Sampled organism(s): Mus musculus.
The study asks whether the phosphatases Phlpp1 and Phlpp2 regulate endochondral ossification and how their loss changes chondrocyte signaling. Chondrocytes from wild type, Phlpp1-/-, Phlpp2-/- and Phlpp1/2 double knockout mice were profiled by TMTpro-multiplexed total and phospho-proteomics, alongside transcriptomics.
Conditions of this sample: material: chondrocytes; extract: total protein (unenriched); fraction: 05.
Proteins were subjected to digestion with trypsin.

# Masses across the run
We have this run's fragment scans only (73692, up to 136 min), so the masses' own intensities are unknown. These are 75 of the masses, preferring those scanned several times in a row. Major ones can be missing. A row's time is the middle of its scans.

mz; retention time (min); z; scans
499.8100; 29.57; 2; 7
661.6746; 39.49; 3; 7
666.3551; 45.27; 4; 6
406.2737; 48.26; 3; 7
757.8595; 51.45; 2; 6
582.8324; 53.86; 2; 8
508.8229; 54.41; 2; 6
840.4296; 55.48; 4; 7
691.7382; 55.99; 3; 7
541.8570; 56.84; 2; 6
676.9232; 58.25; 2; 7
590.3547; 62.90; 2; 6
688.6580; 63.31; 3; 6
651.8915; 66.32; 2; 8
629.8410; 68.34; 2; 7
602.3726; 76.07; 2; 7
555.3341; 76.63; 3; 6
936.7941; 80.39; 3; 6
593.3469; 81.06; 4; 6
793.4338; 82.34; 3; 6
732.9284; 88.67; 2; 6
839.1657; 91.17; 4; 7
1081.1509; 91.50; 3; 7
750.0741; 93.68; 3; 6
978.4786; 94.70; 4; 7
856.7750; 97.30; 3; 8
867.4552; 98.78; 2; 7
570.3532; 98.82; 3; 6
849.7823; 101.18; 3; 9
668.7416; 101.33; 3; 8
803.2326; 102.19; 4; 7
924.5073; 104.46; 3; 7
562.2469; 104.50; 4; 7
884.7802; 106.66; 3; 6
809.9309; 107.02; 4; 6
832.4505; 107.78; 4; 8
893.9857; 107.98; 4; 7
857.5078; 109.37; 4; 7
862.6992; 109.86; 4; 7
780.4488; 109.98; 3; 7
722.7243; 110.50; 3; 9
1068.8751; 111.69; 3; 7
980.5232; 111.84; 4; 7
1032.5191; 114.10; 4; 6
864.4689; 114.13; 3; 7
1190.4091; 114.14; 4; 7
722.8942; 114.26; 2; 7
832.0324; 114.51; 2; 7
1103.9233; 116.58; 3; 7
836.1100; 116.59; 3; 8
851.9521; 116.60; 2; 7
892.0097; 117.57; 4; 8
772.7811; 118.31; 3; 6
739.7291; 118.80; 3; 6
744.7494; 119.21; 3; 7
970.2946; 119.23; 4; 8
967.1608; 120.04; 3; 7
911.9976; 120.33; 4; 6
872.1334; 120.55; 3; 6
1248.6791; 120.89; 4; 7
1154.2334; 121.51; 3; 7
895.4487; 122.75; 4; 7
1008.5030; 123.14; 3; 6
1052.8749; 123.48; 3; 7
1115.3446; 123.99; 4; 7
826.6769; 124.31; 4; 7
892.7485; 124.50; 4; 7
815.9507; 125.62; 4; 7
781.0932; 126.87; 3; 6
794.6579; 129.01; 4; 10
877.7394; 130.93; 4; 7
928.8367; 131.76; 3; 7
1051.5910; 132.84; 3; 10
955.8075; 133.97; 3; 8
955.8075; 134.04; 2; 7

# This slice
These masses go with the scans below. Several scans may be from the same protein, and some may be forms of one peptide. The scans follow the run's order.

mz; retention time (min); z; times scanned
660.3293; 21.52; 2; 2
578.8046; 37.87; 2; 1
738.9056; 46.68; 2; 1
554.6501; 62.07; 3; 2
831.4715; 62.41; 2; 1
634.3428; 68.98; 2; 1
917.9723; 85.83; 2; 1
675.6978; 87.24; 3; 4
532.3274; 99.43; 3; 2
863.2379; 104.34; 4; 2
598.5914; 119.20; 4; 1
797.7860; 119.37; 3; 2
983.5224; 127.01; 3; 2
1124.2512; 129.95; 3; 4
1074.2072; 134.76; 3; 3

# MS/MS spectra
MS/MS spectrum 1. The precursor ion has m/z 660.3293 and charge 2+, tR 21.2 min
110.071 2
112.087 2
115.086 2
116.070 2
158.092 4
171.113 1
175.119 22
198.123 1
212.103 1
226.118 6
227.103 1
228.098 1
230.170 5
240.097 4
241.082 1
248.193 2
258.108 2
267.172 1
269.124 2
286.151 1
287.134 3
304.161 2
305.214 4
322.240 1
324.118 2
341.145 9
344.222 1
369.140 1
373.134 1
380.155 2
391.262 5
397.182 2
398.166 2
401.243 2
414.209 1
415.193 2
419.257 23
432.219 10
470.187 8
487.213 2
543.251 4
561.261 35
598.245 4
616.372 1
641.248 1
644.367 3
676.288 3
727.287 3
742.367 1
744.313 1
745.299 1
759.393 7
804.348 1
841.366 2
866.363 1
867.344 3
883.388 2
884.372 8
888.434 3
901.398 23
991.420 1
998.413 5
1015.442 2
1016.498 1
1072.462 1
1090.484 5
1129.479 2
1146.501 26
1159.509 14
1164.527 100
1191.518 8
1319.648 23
Best match: [TMTpro]-NPQDEQER
Probability correct: 99%
Source protein: Isoform 3 of Ankyrin-2 (Ank2, Q8C8R3-3)
What each peak is: [(112.087, "imm. R-NH3"), (158.092, "y_1-NH3+"), (175.119, "y_1+"), (286.151, "y_2-H2O+"), (287.134, "y_2-NH3+"), (304.161, "y_2+"), (305.214, "whole tag"), (341.145, "int. PQD"), (373.134, "int. QDE"), (391.262, "a_1+"), (414.209, "y_3-H2O+"), (415.193, "y_3-NH3+"), (419.257, "b_1+"), (432.219, "y_3+"), (470.187, "int. PQDE"), (543.251, "y_4-H2O+"), (561.261, "y_4+"), (598.245, "int. PQDEQ"), (616.372, "a_3+"), (644.367, "b_3+"), (676.288, "y_5+"), (727.287, "int. PQDEQE"), (742.367, "b_4-NH3+"), (759.393, "b_4+"), (804.348, "y_6+"), (883.388, "y_7-H2O+"), (884.372, "y_7-NH3+"), (888.434, "b_5+"), (901.398, "y_7+"), (1016.498, "b_6+"), (1319.648, "precursor+")]

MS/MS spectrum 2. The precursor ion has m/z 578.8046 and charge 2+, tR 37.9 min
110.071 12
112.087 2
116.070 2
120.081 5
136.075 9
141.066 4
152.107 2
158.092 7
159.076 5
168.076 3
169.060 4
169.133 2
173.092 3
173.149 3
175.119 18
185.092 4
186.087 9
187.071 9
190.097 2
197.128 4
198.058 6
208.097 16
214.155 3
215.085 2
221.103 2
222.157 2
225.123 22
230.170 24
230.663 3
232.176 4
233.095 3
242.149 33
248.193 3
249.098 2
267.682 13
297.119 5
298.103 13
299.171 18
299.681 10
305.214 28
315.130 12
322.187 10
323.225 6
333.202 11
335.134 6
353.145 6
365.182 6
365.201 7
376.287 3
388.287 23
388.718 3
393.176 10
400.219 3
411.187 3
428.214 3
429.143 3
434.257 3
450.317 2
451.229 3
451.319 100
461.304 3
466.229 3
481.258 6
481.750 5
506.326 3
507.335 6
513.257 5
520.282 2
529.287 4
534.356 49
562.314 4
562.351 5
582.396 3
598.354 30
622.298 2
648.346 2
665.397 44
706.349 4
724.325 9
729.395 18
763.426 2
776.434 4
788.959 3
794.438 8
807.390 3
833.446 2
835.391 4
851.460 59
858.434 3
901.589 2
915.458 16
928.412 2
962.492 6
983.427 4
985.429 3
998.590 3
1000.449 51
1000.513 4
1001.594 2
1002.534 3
Best match: LQGEMM[Oxidation]K[TMTpro]
Probability correct: 99%
Source protein: Vesicle-associated membrane protein-associated protein A (Vapa, Q9WV55)
What each peak is: [(214.155, "a_2+"), (225.123, "b_2-NH3+"), (242.149, "b_2+"), (297.119, "int. QGE-H2O"), (299.171, "b_3+"), (305.214, "whole tag"), (315.130, "int. QGE"), (400.219, "a_4+"), (411.187, "b_4-NH3+"), (428.214, "b_4+"), (451.319, "y_1+"), (513.257, "y_6-H2O++"), (534.356, "y_2-CH4SO+"), (598.354, "y_2+"), (665.397, "y_3-CH4SO+"), (729.395, "y_3+"), (794.438, "y_4-CH4SO+"), (851.460, "y_5-CH4SO+"), (858.434, "y_4+"), (915.458, "y_5+")]

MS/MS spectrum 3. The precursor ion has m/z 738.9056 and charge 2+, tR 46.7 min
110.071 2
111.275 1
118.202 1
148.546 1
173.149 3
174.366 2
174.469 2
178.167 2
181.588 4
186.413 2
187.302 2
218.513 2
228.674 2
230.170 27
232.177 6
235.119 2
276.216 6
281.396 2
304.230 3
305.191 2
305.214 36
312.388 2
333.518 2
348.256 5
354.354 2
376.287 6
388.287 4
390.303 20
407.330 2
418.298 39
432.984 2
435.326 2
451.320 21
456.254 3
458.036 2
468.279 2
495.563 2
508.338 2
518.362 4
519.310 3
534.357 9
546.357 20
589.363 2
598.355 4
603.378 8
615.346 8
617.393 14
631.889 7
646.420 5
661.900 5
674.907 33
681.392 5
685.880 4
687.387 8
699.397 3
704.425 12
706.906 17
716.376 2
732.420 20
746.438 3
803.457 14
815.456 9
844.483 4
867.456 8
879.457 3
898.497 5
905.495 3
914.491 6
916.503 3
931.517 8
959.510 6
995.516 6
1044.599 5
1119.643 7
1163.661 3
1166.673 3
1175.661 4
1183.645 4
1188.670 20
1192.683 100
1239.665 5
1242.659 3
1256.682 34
Best match: [TMTpro]-LQGEM[Oxidation]M[Oxidation]K[TMTpro]
Probability correct: 99%
Source protein: Vesicle-associated membrane protein-associated protein A (Vapa, Q9WV55)
What each peak is: [(305.214, "whole tag"), (390.303, "a_1+"), (418.298, "b_1+"), (451.320, "y_1+"), (518.362, "a_2+"), (534.357, "y_2-CH4SO+"), (546.357, "b_2+"), (598.355, "y_2+"), (603.378, "b_3+"), (681.392, "y_3-CH4SO+"), (704.425, "a_4+"), (706.906, "precursor-CH4SO++"), (732.420, "b_4+"), (815.456, "b_5-CH4SO+"), (867.456, "y_5-CH4SO+"), (879.457, "b_5+"), (995.516, "y_6-CH4SO+")]

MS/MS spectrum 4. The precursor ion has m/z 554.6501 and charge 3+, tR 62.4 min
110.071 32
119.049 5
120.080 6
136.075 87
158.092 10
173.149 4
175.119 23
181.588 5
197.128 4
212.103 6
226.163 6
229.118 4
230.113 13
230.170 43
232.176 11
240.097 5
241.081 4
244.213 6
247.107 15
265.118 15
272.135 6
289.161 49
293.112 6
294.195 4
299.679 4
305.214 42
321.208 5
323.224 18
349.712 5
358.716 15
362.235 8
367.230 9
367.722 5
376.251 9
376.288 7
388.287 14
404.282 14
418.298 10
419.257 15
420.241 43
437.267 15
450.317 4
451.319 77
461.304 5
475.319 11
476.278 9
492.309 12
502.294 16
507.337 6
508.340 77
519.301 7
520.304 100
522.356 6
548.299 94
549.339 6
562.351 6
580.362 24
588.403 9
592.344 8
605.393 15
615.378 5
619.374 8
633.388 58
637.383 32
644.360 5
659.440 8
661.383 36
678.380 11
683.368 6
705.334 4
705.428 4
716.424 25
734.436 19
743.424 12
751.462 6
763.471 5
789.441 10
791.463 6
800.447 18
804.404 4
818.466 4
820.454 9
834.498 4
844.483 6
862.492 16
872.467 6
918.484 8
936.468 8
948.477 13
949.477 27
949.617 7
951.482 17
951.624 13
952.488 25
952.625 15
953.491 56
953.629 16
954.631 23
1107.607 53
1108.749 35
Best match: [TMTpro]-GGTLTQYEGK[TMTpro]
Probability correct: 99%
Source protein: UTP--glucose-1-phosphate uridylyltransferase (Ugp2, Q91ZJ5)
What each peak is: [(136.075, "imm. Y"), (226.163, "y_1++"), (305.214, "whole tag"), (362.235, "b_1+"), (419.257, "b_2+"), (451.319, "y_1+"), (492.309, "a_3+"), (502.294, "b_3-H2O+"), (508.340, "y_2+"), (520.304, "b_3+"), (605.393, "a_4+"), (615.378, "b_4-H2O+"), (619.374, "y_3-H2O+"), (633.388, "b_4+"), (637.383, "y_3+"), (716.424, "b_5-H2O+"), (734.436, "b_5+"), (800.447, "y_4+"), (834.498, "a_6+"), (844.483, "b_6-H2O+"), (862.492, "b_6+")]

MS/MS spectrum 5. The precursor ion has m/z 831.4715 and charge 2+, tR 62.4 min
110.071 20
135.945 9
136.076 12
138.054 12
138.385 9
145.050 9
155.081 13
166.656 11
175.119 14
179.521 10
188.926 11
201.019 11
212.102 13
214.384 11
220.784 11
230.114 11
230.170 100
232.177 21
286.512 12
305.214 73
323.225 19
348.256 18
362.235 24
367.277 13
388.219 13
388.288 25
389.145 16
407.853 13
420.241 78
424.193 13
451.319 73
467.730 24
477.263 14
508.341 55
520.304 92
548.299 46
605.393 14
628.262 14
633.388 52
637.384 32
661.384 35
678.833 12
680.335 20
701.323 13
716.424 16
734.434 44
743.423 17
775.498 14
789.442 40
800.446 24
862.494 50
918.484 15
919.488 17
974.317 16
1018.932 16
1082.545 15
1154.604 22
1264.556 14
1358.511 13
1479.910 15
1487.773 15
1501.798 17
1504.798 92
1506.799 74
The same neutral mass as scan 4, in a different charge state and at about the same time. Shared peaks include scan 4's b_3+, b_4+, b_5+, b_6+, y_1+, y_2+, y_3+ and y_4+.
Best match: [TMTpro]-GGTLTQYEGK[TMTpro]
Probability correct: 99%
Source protein: UTP--glucose-1-phosphate uridylyltransferase (Ugp2, Q91ZJ5)
What each peak is: [(136.076, "imm. Y"), (305.214, "whole tag"), (362.235, "b_1+"), (451.319, "y_1+"), (508.341, "y_2+"), (520.304, "b_3+"), (605.393, "a_4+"), (633.388, "b_4+"), (637.384, "y_3+"), (716.424, "b_5-H2O+"), (734.434, "b_5+"), (800.446, "y_4+"), (862.494, "b_6+"), (1154.604, "b_8+")]

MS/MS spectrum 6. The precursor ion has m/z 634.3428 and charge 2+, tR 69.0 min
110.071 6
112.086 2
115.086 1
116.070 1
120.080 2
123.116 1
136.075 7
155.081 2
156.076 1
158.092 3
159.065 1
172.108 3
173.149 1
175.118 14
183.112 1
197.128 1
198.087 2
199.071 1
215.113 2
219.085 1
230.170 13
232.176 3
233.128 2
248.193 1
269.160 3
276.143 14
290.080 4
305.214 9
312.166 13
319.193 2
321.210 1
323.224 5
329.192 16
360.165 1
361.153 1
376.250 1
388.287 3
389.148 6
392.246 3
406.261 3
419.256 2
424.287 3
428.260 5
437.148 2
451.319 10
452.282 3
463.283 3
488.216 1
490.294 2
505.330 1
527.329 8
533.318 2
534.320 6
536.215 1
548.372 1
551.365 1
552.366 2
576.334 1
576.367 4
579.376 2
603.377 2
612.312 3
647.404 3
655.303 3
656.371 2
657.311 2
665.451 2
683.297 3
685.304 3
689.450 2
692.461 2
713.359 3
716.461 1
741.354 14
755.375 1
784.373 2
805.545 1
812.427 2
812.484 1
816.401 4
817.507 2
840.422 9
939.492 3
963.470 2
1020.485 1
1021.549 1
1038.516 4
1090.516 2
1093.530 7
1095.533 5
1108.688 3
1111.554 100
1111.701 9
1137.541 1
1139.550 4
Best match: [TMTpro]-FC[Carbamidomethyl]EVVPGR
Probability correct: 99%
Source protein: Inositol-3-phosphate synthase 1 (Isyna1, Q9JHU9)
What each peak is: [(112.086, "imm. R-NH3"), (120.080, "imm. F"), (158.092, "y_1-NH3+"), (175.118, "y_1+"), (215.113, "y_2-NH3+"), (305.214, "whole tag"), (312.166, "y_3-NH3+"), (329.192, "y_3+"), (389.148, "int. C[Carbamidomethyl]EV"), (424.287, "a_1+"), (428.260, "y_4+"), (452.282, "b_1+"), (488.216, "int. C[Carbamidomethyl]EVV"), (527.329, "y_5+"), (612.312, "b_2+"), (656.371, "y_6+"), (713.359, "a_3+"), (741.354, "b_3+"), (812.427, "a_4+"), (816.401, "y_7+"), (840.422, "b_4+"), (939.492, "b_5+")]

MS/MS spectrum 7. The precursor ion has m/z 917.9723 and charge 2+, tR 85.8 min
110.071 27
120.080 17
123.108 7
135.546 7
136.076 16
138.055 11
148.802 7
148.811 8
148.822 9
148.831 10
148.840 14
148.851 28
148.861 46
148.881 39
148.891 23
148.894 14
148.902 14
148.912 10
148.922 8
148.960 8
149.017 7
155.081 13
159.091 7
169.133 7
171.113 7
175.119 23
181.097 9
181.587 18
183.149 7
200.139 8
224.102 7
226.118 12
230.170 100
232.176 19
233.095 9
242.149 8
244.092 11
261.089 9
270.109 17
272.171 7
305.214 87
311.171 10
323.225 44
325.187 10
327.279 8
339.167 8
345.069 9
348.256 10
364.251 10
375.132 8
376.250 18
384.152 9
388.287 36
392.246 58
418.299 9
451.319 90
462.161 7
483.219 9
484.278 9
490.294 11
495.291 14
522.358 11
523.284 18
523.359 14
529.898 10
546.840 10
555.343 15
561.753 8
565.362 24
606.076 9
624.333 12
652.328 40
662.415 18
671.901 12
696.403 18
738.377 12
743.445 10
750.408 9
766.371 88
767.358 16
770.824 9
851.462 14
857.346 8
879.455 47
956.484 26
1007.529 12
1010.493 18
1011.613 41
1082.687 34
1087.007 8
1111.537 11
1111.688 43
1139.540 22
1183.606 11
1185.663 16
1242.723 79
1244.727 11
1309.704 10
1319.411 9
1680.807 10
Best match: [TMTpro]-SMENIMEMNK[TMTpro]
Probability correct: 99%
Source protein: Disks large homolog 1 (Dlg1, Q811D0)
What each peak is: [(305.214, "whole tag"), (364.251, "a_1+"), (375.132, "int. MEN"), (392.246, "b_1+"), (451.319, "y_1+"), (495.291, "a_2+"), (523.284, "b_2+"), (565.362, "y_2+"), (624.333, "a_3+"), (652.328, "b_3+"), (696.403, "y_3+"), (738.377, "a_4+"), (766.371, "b_4+"), (851.462, "a_5+"), (879.455, "b_5+"), (956.484, "y_5+"), (1010.493, "b_6+"), (1111.537, "a_7+"), (1139.540, "b_7+"), (1183.606, "y_7+")]

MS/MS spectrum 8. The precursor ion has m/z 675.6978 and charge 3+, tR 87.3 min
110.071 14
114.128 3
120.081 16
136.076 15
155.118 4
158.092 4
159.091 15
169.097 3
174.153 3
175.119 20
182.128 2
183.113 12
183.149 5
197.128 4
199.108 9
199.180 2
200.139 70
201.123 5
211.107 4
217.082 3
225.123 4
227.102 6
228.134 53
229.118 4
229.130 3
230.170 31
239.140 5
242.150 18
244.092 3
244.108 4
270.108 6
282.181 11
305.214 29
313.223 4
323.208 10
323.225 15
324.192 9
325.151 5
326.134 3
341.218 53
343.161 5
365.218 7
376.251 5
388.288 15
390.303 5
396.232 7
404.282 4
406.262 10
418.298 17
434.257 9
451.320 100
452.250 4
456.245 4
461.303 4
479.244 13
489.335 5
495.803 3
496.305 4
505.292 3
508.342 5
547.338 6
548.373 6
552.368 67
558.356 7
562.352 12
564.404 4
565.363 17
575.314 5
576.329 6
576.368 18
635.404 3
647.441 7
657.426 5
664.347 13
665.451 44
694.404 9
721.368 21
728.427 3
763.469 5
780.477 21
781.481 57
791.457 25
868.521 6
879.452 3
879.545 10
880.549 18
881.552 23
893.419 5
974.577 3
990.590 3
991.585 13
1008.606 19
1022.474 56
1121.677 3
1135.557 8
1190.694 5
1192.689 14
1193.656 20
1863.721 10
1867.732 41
Best match: [TMTpro]-ETEGWDIVPENK[TMTpro]
Probability correct: 99%
Source protein: Aspartyl aminopeptidase (Dnpep, Q9Z2W0)
What each peak is: [(159.091, "imm. W"), (305.214, "whole tag"), (396.232, "y_4++"), (406.262, "a_1+"), (434.257, "b_1+"), (451.320, "y_1+"), (565.363, "y_2+"), (664.347, "b_3+"), (694.404, "y_3+"), (721.368, "b_4+"), (791.457, "y_4+"), (1022.474, "b_6+"), (1135.557, "b_7+")]

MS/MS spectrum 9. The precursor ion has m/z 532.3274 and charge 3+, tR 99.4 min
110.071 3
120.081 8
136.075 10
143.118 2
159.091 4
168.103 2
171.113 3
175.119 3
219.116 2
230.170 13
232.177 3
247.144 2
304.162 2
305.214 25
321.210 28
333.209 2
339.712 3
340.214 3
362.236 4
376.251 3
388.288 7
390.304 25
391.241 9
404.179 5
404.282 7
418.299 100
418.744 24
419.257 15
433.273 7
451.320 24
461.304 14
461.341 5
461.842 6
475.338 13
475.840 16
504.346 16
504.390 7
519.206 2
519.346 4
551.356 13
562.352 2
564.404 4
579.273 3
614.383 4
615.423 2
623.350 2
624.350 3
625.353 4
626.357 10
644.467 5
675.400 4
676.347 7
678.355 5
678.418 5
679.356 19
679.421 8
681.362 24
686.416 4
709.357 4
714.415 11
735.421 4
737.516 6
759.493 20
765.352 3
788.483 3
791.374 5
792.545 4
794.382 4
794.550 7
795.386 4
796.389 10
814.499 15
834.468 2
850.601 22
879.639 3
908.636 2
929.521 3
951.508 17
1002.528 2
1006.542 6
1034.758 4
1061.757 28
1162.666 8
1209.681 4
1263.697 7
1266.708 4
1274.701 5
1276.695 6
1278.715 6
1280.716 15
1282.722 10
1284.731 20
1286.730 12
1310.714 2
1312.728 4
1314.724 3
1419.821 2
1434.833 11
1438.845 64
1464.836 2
Best match: [TMTpro]-LLLDQEQK[TMTpro]
Probability correct: 60%
Other possibilities: anything else, 40%
Source protein: DnaJ homolog subfamily C member 8 (Dnajc8, Q6NZB0), if the peptide is right
What each peak is: [(305.214, "whole tag"), (390.304, "a_1+"), (418.299, "b_1+"), (418.744, "y_4++"), (451.320, "y_1+"), (562.352, "y_2-NH3+"), (644.467, "b_3+"), (759.493, "b_4+"), (951.508, "y_5+")]

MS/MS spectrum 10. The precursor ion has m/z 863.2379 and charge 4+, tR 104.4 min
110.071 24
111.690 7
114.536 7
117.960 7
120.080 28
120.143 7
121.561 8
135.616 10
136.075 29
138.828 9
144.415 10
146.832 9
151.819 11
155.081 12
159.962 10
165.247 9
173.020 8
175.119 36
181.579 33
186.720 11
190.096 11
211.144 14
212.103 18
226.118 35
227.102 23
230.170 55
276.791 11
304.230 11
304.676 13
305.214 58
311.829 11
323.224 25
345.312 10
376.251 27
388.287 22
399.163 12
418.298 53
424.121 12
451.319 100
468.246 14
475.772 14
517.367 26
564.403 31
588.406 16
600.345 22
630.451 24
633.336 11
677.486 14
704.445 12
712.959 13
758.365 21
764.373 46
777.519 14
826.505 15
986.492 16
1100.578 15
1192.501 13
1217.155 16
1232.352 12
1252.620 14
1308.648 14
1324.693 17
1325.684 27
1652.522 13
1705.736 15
Best match: [TMTpro]-IVIFQSK[TMTpro]PEIQYAPQLEQEPTNLR
Probability correct: 90%
Source protein: Transmembrane protein 59 (Tmem59, Q9QY73)
What each peak is: [(120.080, "imm. F"), (136.075, "imm. Y"), (175.119, "y_1+"), (305.214, "whole tag"), (418.298, "b_1+"), (468.246, "int. PEIQ"), (517.367, "b_2+"), (600.345, "y_5+"), (630.451, "b_3+"), (704.445, "b_7-NH3++"), (712.959, "b_7++"), (777.519, "b_4+"), (986.492, "y_8+"), (1324.693, "y_11+")]

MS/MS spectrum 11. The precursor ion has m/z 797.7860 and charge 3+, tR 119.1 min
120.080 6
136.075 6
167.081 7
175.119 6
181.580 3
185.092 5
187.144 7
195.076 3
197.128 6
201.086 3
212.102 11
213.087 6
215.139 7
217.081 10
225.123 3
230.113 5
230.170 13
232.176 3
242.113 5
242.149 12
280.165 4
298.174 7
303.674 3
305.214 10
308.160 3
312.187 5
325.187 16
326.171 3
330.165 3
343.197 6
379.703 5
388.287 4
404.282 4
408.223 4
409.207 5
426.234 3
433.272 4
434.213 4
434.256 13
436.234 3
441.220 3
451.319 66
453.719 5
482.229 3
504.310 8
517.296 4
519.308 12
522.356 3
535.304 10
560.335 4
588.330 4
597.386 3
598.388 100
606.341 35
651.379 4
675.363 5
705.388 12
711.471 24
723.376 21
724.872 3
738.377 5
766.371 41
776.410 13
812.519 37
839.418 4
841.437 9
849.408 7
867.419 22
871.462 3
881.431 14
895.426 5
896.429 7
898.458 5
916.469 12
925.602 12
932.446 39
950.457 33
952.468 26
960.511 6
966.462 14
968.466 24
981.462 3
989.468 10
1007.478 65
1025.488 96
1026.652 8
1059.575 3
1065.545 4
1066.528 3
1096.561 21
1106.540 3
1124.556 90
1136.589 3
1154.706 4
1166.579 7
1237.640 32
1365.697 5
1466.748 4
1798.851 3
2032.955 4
Best match: [TMTpro]-ETAC[Carbamidomethyl]TTGVLQTLTLFK[TMTpro]
Probability correct: 99%
Source protein: Aspartyl aminopeptidase (Dnpep, Q9Z2W0)
What each peak is: [(120.080, "imm. F"), (187.144, "int. TL-CO"), (197.128, "int. TL-H2O"), (212.102, "int. QT-H2O"), (215.139, "int. TL"), (230.113, "int. QT"), (242.149, "int. LQ"), (305.214, "whole tag"), (325.187, "int. LQT-H2O"), (343.197, "int. LQT"), (434.256, "b_1+"), (451.319, "y_1+"), (517.296, "b_2-H2O+"), (535.304, "b_2+"), (588.330, "b_3-H2O+"), (598.388, "y_2+"), (606.341, "b_3+"), (711.471, "y_3+"), (738.377, "a_4+"), (766.371, "b_4+"), (812.519, "y_4+"), (839.418, "a_5+"), (849.408, "b_5-H2O+"), (867.419, "b_5+"), (925.602, "y_5+"), (950.457, "b_6-H2O+"), (968.466, "b_6+"), (1007.478, "b_7-H2O+"), (1025.488, "b_7+"), (1026.652, "y_6+"), (1096.561, "a_8+"), (1106.540, "b_8-H2O+"), (1124.556, "b_8+"), (1154.706, "y_7+"), (1237.640, "b_9+"), (1365.697, "b_10+"), (1466.748, "b_11+")]

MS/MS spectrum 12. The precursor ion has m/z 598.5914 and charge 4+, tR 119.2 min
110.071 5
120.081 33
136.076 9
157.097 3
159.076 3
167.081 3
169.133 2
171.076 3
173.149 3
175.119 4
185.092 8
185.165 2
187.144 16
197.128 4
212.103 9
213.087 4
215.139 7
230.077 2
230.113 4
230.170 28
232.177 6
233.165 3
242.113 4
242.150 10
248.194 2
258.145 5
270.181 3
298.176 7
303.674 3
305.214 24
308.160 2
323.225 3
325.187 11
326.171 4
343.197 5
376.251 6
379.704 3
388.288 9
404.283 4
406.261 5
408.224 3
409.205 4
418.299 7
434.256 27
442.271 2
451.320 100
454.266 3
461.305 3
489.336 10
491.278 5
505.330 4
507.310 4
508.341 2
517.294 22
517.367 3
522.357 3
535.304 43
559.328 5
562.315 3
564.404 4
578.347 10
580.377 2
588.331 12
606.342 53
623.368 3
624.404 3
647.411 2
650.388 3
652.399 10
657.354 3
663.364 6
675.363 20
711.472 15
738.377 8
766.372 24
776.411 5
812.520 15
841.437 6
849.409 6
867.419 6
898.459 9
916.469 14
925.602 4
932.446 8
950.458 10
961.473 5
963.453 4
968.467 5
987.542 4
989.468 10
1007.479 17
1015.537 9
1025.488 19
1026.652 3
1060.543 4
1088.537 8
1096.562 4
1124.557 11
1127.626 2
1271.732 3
The same neutral mass as scan 11, in a different charge state and at about the same time. The peaks in common include scan 11's b_6+, b_7+, b_8+, y_1+, y_3+, y_4+, y_5+ and y_6+.
Best match: [TMTpro]-ETAC[Carbamidomethyl]TTGVLQTLTLFK[TMTpro]
Probability correct: 99%
Source protein: Aspartyl aminopeptidase (Dnpep, Q9Z2W0)
What each peak is: [(120.081, "imm. F"), (157.097, "int. GV"), (159.076, "int. TG"), (187.144, "int. TL-CO"), (197.128, "int. TL-H2O"), (212.103, "int. QT-H2O"), (215.139, "int. TL"), (230.113, "int. QT"), (242.150, "int. LQ"), (258.145, "int. TGV"), (270.181, "int. GVL"), (305.214, "whole tag"), (325.187, "int. LQT-H2O"), (343.197, "int. LQT"), (406.261, "a_1+"), (434.256, "b_1+"), (451.320, "y_1+"), (507.310, "a_2+"), (517.294, "b_2-H2O+"), (535.304, "b_2+"), (578.347, "a_3+"), (580.377, "y_2-H2O+"), (588.331, "b_3-H2O+"), (606.342, "b_3+"), (711.472, "y_3+"), (738.377, "a_4+"), (766.372, "b_4+"), (812.520, "y_4+"), (849.409, "b_5-H2O+"), (867.419, "b_5+"), (925.602, "y_5+"), (950.458, "b_6-H2O+"), (968.467, "b_6+"), (1007.479, "b_7-H2O+"), (1025.488, "b_7+"), (1026.652, "y_6+"), (1096.562, "a_8+"), (1124.557, "b_8+")]

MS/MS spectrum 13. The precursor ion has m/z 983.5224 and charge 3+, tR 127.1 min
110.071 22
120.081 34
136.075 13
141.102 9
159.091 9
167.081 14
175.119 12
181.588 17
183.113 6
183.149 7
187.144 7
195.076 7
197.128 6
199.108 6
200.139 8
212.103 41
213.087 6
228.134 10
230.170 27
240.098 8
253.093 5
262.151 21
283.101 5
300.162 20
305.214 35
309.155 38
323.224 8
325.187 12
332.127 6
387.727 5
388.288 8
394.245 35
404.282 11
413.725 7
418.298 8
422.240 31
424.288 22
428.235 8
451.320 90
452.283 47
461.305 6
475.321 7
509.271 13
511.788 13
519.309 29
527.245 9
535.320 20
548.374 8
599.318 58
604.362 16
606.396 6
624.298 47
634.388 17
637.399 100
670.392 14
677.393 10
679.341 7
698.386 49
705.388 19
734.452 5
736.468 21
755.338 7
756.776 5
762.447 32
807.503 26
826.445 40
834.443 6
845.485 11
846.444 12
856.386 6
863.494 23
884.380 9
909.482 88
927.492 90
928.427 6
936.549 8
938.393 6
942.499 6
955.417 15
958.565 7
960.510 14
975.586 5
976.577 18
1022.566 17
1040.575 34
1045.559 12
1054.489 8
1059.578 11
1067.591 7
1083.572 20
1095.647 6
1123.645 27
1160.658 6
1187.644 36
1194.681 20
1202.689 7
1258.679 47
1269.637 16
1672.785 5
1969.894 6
Best match: [TMTpro]-FM[Oxidation]VQTIFAPPNISDMEAVWK[TMTpro]
Probability correct: 99%
Source protein: Vesicle-associated membrane protein-associated protein A (Vapa, Q9WV55)
What each peak is: [(120.081, "imm. F"), (159.091, "imm. W"), (200.139, "int. VQ-CO"), (212.103, "int. PN"), (228.134, "int. VQ"), (305.214, "whole tag"), (309.155, "int. PPN"), (325.187, "int. PNI"), (332.127, "int. MEA"), (422.240, "int. PPNI"), (424.288, "a_1+"), (451.320, "y_1+"), (452.283, "b_1+"), (509.271, "int. PPNIS"), (527.245, "int. PNISD"), (535.320, "b_2-CH4SO+"), (599.318, "b_2+"), (624.298, "int. PPNISD"), (634.388, "b_3-CH4SO+"), (637.399, "y_2+"), (670.392, "a_3+"), (698.386, "b_3+"), (736.468, "y_3+"), (762.447, "b_4-CH4SO+"), (807.503, "y_4+"), (826.445, "b_4+"), (863.494, "b_5-CH4SO+"), (909.482, "b_5-H2O+"), (927.492, "b_5+"), (936.549, "y_5+"), (976.577, "b_6-CH4SO+"), (1022.566, "b_6-H2O+"), (1040.575, "b_6+"), (1067.591, "y_6+"), (1123.645, "b_7-CH4SO+"), (1187.644, "b_7+"), (1194.681, "b_8-CH4SO+"), (1258.679, "b_8+"), (1269.637, "y_8+")]

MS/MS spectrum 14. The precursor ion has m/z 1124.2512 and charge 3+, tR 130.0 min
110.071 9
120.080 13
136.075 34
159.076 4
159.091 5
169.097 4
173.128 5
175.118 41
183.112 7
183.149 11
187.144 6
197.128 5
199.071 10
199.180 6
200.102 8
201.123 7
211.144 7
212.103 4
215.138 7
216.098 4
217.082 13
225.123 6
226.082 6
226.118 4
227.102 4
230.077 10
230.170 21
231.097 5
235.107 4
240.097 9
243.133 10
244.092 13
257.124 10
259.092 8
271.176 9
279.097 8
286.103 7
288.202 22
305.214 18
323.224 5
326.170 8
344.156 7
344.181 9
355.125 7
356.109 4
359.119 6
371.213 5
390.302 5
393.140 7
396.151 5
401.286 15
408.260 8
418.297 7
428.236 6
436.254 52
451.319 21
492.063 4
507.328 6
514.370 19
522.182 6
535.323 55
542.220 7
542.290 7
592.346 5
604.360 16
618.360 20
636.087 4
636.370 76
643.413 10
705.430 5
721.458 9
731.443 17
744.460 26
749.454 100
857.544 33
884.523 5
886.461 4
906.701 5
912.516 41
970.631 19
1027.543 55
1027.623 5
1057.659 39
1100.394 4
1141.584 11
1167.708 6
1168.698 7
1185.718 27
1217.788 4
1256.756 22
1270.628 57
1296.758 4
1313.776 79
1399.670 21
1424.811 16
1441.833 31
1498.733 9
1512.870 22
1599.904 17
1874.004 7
Best match: [TMTpro]-MVTLYDNEEVGSESAQGAQSLLTELILR
Probability correct: 99%
Source protein: Aspartyl aminopeptidase (Dnpep, Q9Z2W0)
What each peak is: [(136.075, "imm. Y"), (159.076, "int. SA"), (173.128, "int. VT-CO"), (175.118, "y_1+"), (183.112, "int. VT-H2O"), (187.144, "int. TL-CO"), (197.128, "int. TL-H2O"), (199.071, "int. SE-H2O"), (200.102, "int. AQ"), (201.123, "int. VT"), (215.138, "int. TL"), (216.098, "int. QS"), (217.082, "int. SE"), (225.123, "int. EL-H2O"), (226.082, "int. NE-H2O"), (230.077, "int. DN"), (231.097, "int. TE"), (243.133, "int. EL"), (244.092, "int. NE"), (257.124, "int. AQG"), (259.092, "int. EE"), (271.176, "y_2-NH3+"), (279.097, "int. YD"), (288.202, "y_2+"), (305.214, "whole tag"), (326.170, "int. LTE-H2O"), (344.156, "int. SAQG"), (344.181, "int. LTE"), (359.119, "int. DNE"), (393.140, "int. YDN"), (401.286, "y_3+"), (408.260, "a_1+"), (436.254, "b_1+"), (507.328, "a_2+"), (514.370, "y_4+"), (522.182, "int. YDNE"), (535.323, "b_2+"), (618.360, "b_3-H2O+"), (636.370, "b_3+"), (643.413, "y_5+"), (721.458, "a_4+"), (731.443, "b_4-H2O+"), (744.460, "y_6+"), (749.454, "b_4+"), (857.544, "y_7+"), (884.523, "a_5+"), (912.516, "b_5+"), (970.631, "y_8+"), (1027.543, "b_6+"), (1057.659, "y_9+"), (1141.584, "b_7+"), (1167.708, "y_10-H2O+"), (1168.698, "y_10-NH3+"), (1185.718, "y_10+"), (1256.756, "y_11+"), (1270.628, "b_8+"), (1296.758, "y_12-NH3+"), (1313.776, "y_12+"), (1399.670, "b_9+"), (1424.811, "y_13-NH3+"), (1441.833, "y_13+"), (1498.733, "b_10+"), (1512.870, "y_14+"), (1599.904, "y_15+")]

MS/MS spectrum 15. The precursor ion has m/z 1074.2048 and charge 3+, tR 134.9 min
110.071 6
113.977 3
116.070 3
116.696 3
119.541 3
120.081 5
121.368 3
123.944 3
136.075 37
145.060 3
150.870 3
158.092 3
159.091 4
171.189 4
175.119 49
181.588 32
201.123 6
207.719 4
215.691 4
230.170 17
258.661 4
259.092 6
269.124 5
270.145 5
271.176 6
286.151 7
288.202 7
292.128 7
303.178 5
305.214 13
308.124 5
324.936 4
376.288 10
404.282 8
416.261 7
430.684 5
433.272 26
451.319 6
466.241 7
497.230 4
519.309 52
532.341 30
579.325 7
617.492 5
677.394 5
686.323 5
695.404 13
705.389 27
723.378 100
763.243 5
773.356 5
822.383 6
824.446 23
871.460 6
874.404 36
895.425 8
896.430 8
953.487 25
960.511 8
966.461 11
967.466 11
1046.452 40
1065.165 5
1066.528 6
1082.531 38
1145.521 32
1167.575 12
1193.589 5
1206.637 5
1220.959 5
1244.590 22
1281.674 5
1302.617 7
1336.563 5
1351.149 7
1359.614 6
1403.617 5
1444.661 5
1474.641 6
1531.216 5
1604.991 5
Best match: no peptide assigned

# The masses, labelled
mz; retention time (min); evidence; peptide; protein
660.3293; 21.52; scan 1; [TMTpro]-NPQDEQER; Ank2
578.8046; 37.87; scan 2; LQGEMM[Oxidation]K[TMTpro]; Vapa
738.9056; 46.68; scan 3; [TMTpro]-LQGEM[Oxidation]M[Oxidation]K[TMTpro]; Vapa
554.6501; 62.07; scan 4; [TMTpro]-GGTLTQYEGK[TMTpro]; Ugp2
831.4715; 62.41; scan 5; [TMTpro]-GGTLTQYEGK[TMTpro]; Ugp2
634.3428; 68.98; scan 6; [TMTpro]-FC[Carbamidomethyl]EVVPGR; Isyna1
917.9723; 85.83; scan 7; [TMTpro]-SMENIMEMNK[TMTpro]; Dlg1
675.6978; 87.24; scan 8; [TMTpro]-ETEGWDIVPENK[TMTpro]; Dnpep
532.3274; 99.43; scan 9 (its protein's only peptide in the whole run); [TMTpro]-LLLDQEQK[TMTpro] (uncertain); Dnajc8, if the peptide is right (rests on one peptide)
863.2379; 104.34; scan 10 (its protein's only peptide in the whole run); [TMTpro]-IVIFQSK[TMTpro]PEIQYAPQLEQEPTNLR; Tmem59 (rests on one peptide)
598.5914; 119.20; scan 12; [TMTpro]-ETAC[Carbamidomethyl]TTGVLQTLTLFK[TMTpro]; Dnpep
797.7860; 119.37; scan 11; [TMTpro]-ETAC[Carbamidomethyl]TTGVLQTLTLFK[TMTpro]; Dnpep
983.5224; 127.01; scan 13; [TMTpro]-FM[Oxidation]VQTIFAPPNISDMEAVWK[TMTpro]; Vapa
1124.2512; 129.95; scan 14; [TMTpro]-MVTLYDNEEVGSESAQGAQSLLTELILR; Dnpep
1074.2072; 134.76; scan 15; unassigned; -

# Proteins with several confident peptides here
- Scans 2, 3 and 13: 2 peptides of Vesicle-associated membrane protein-associated protein A (Vapa, Q9WV55). These scans cover residues 95-114 and 182-188 of its 249 residues.
- Scans 8, 11, 12 and 14: 3 peptides of Aspartyl aminopeptidase (Dnpep, Q9Z2W0). These scans cover residues 50-61, 292-319 and 442-457 of its 473 residues.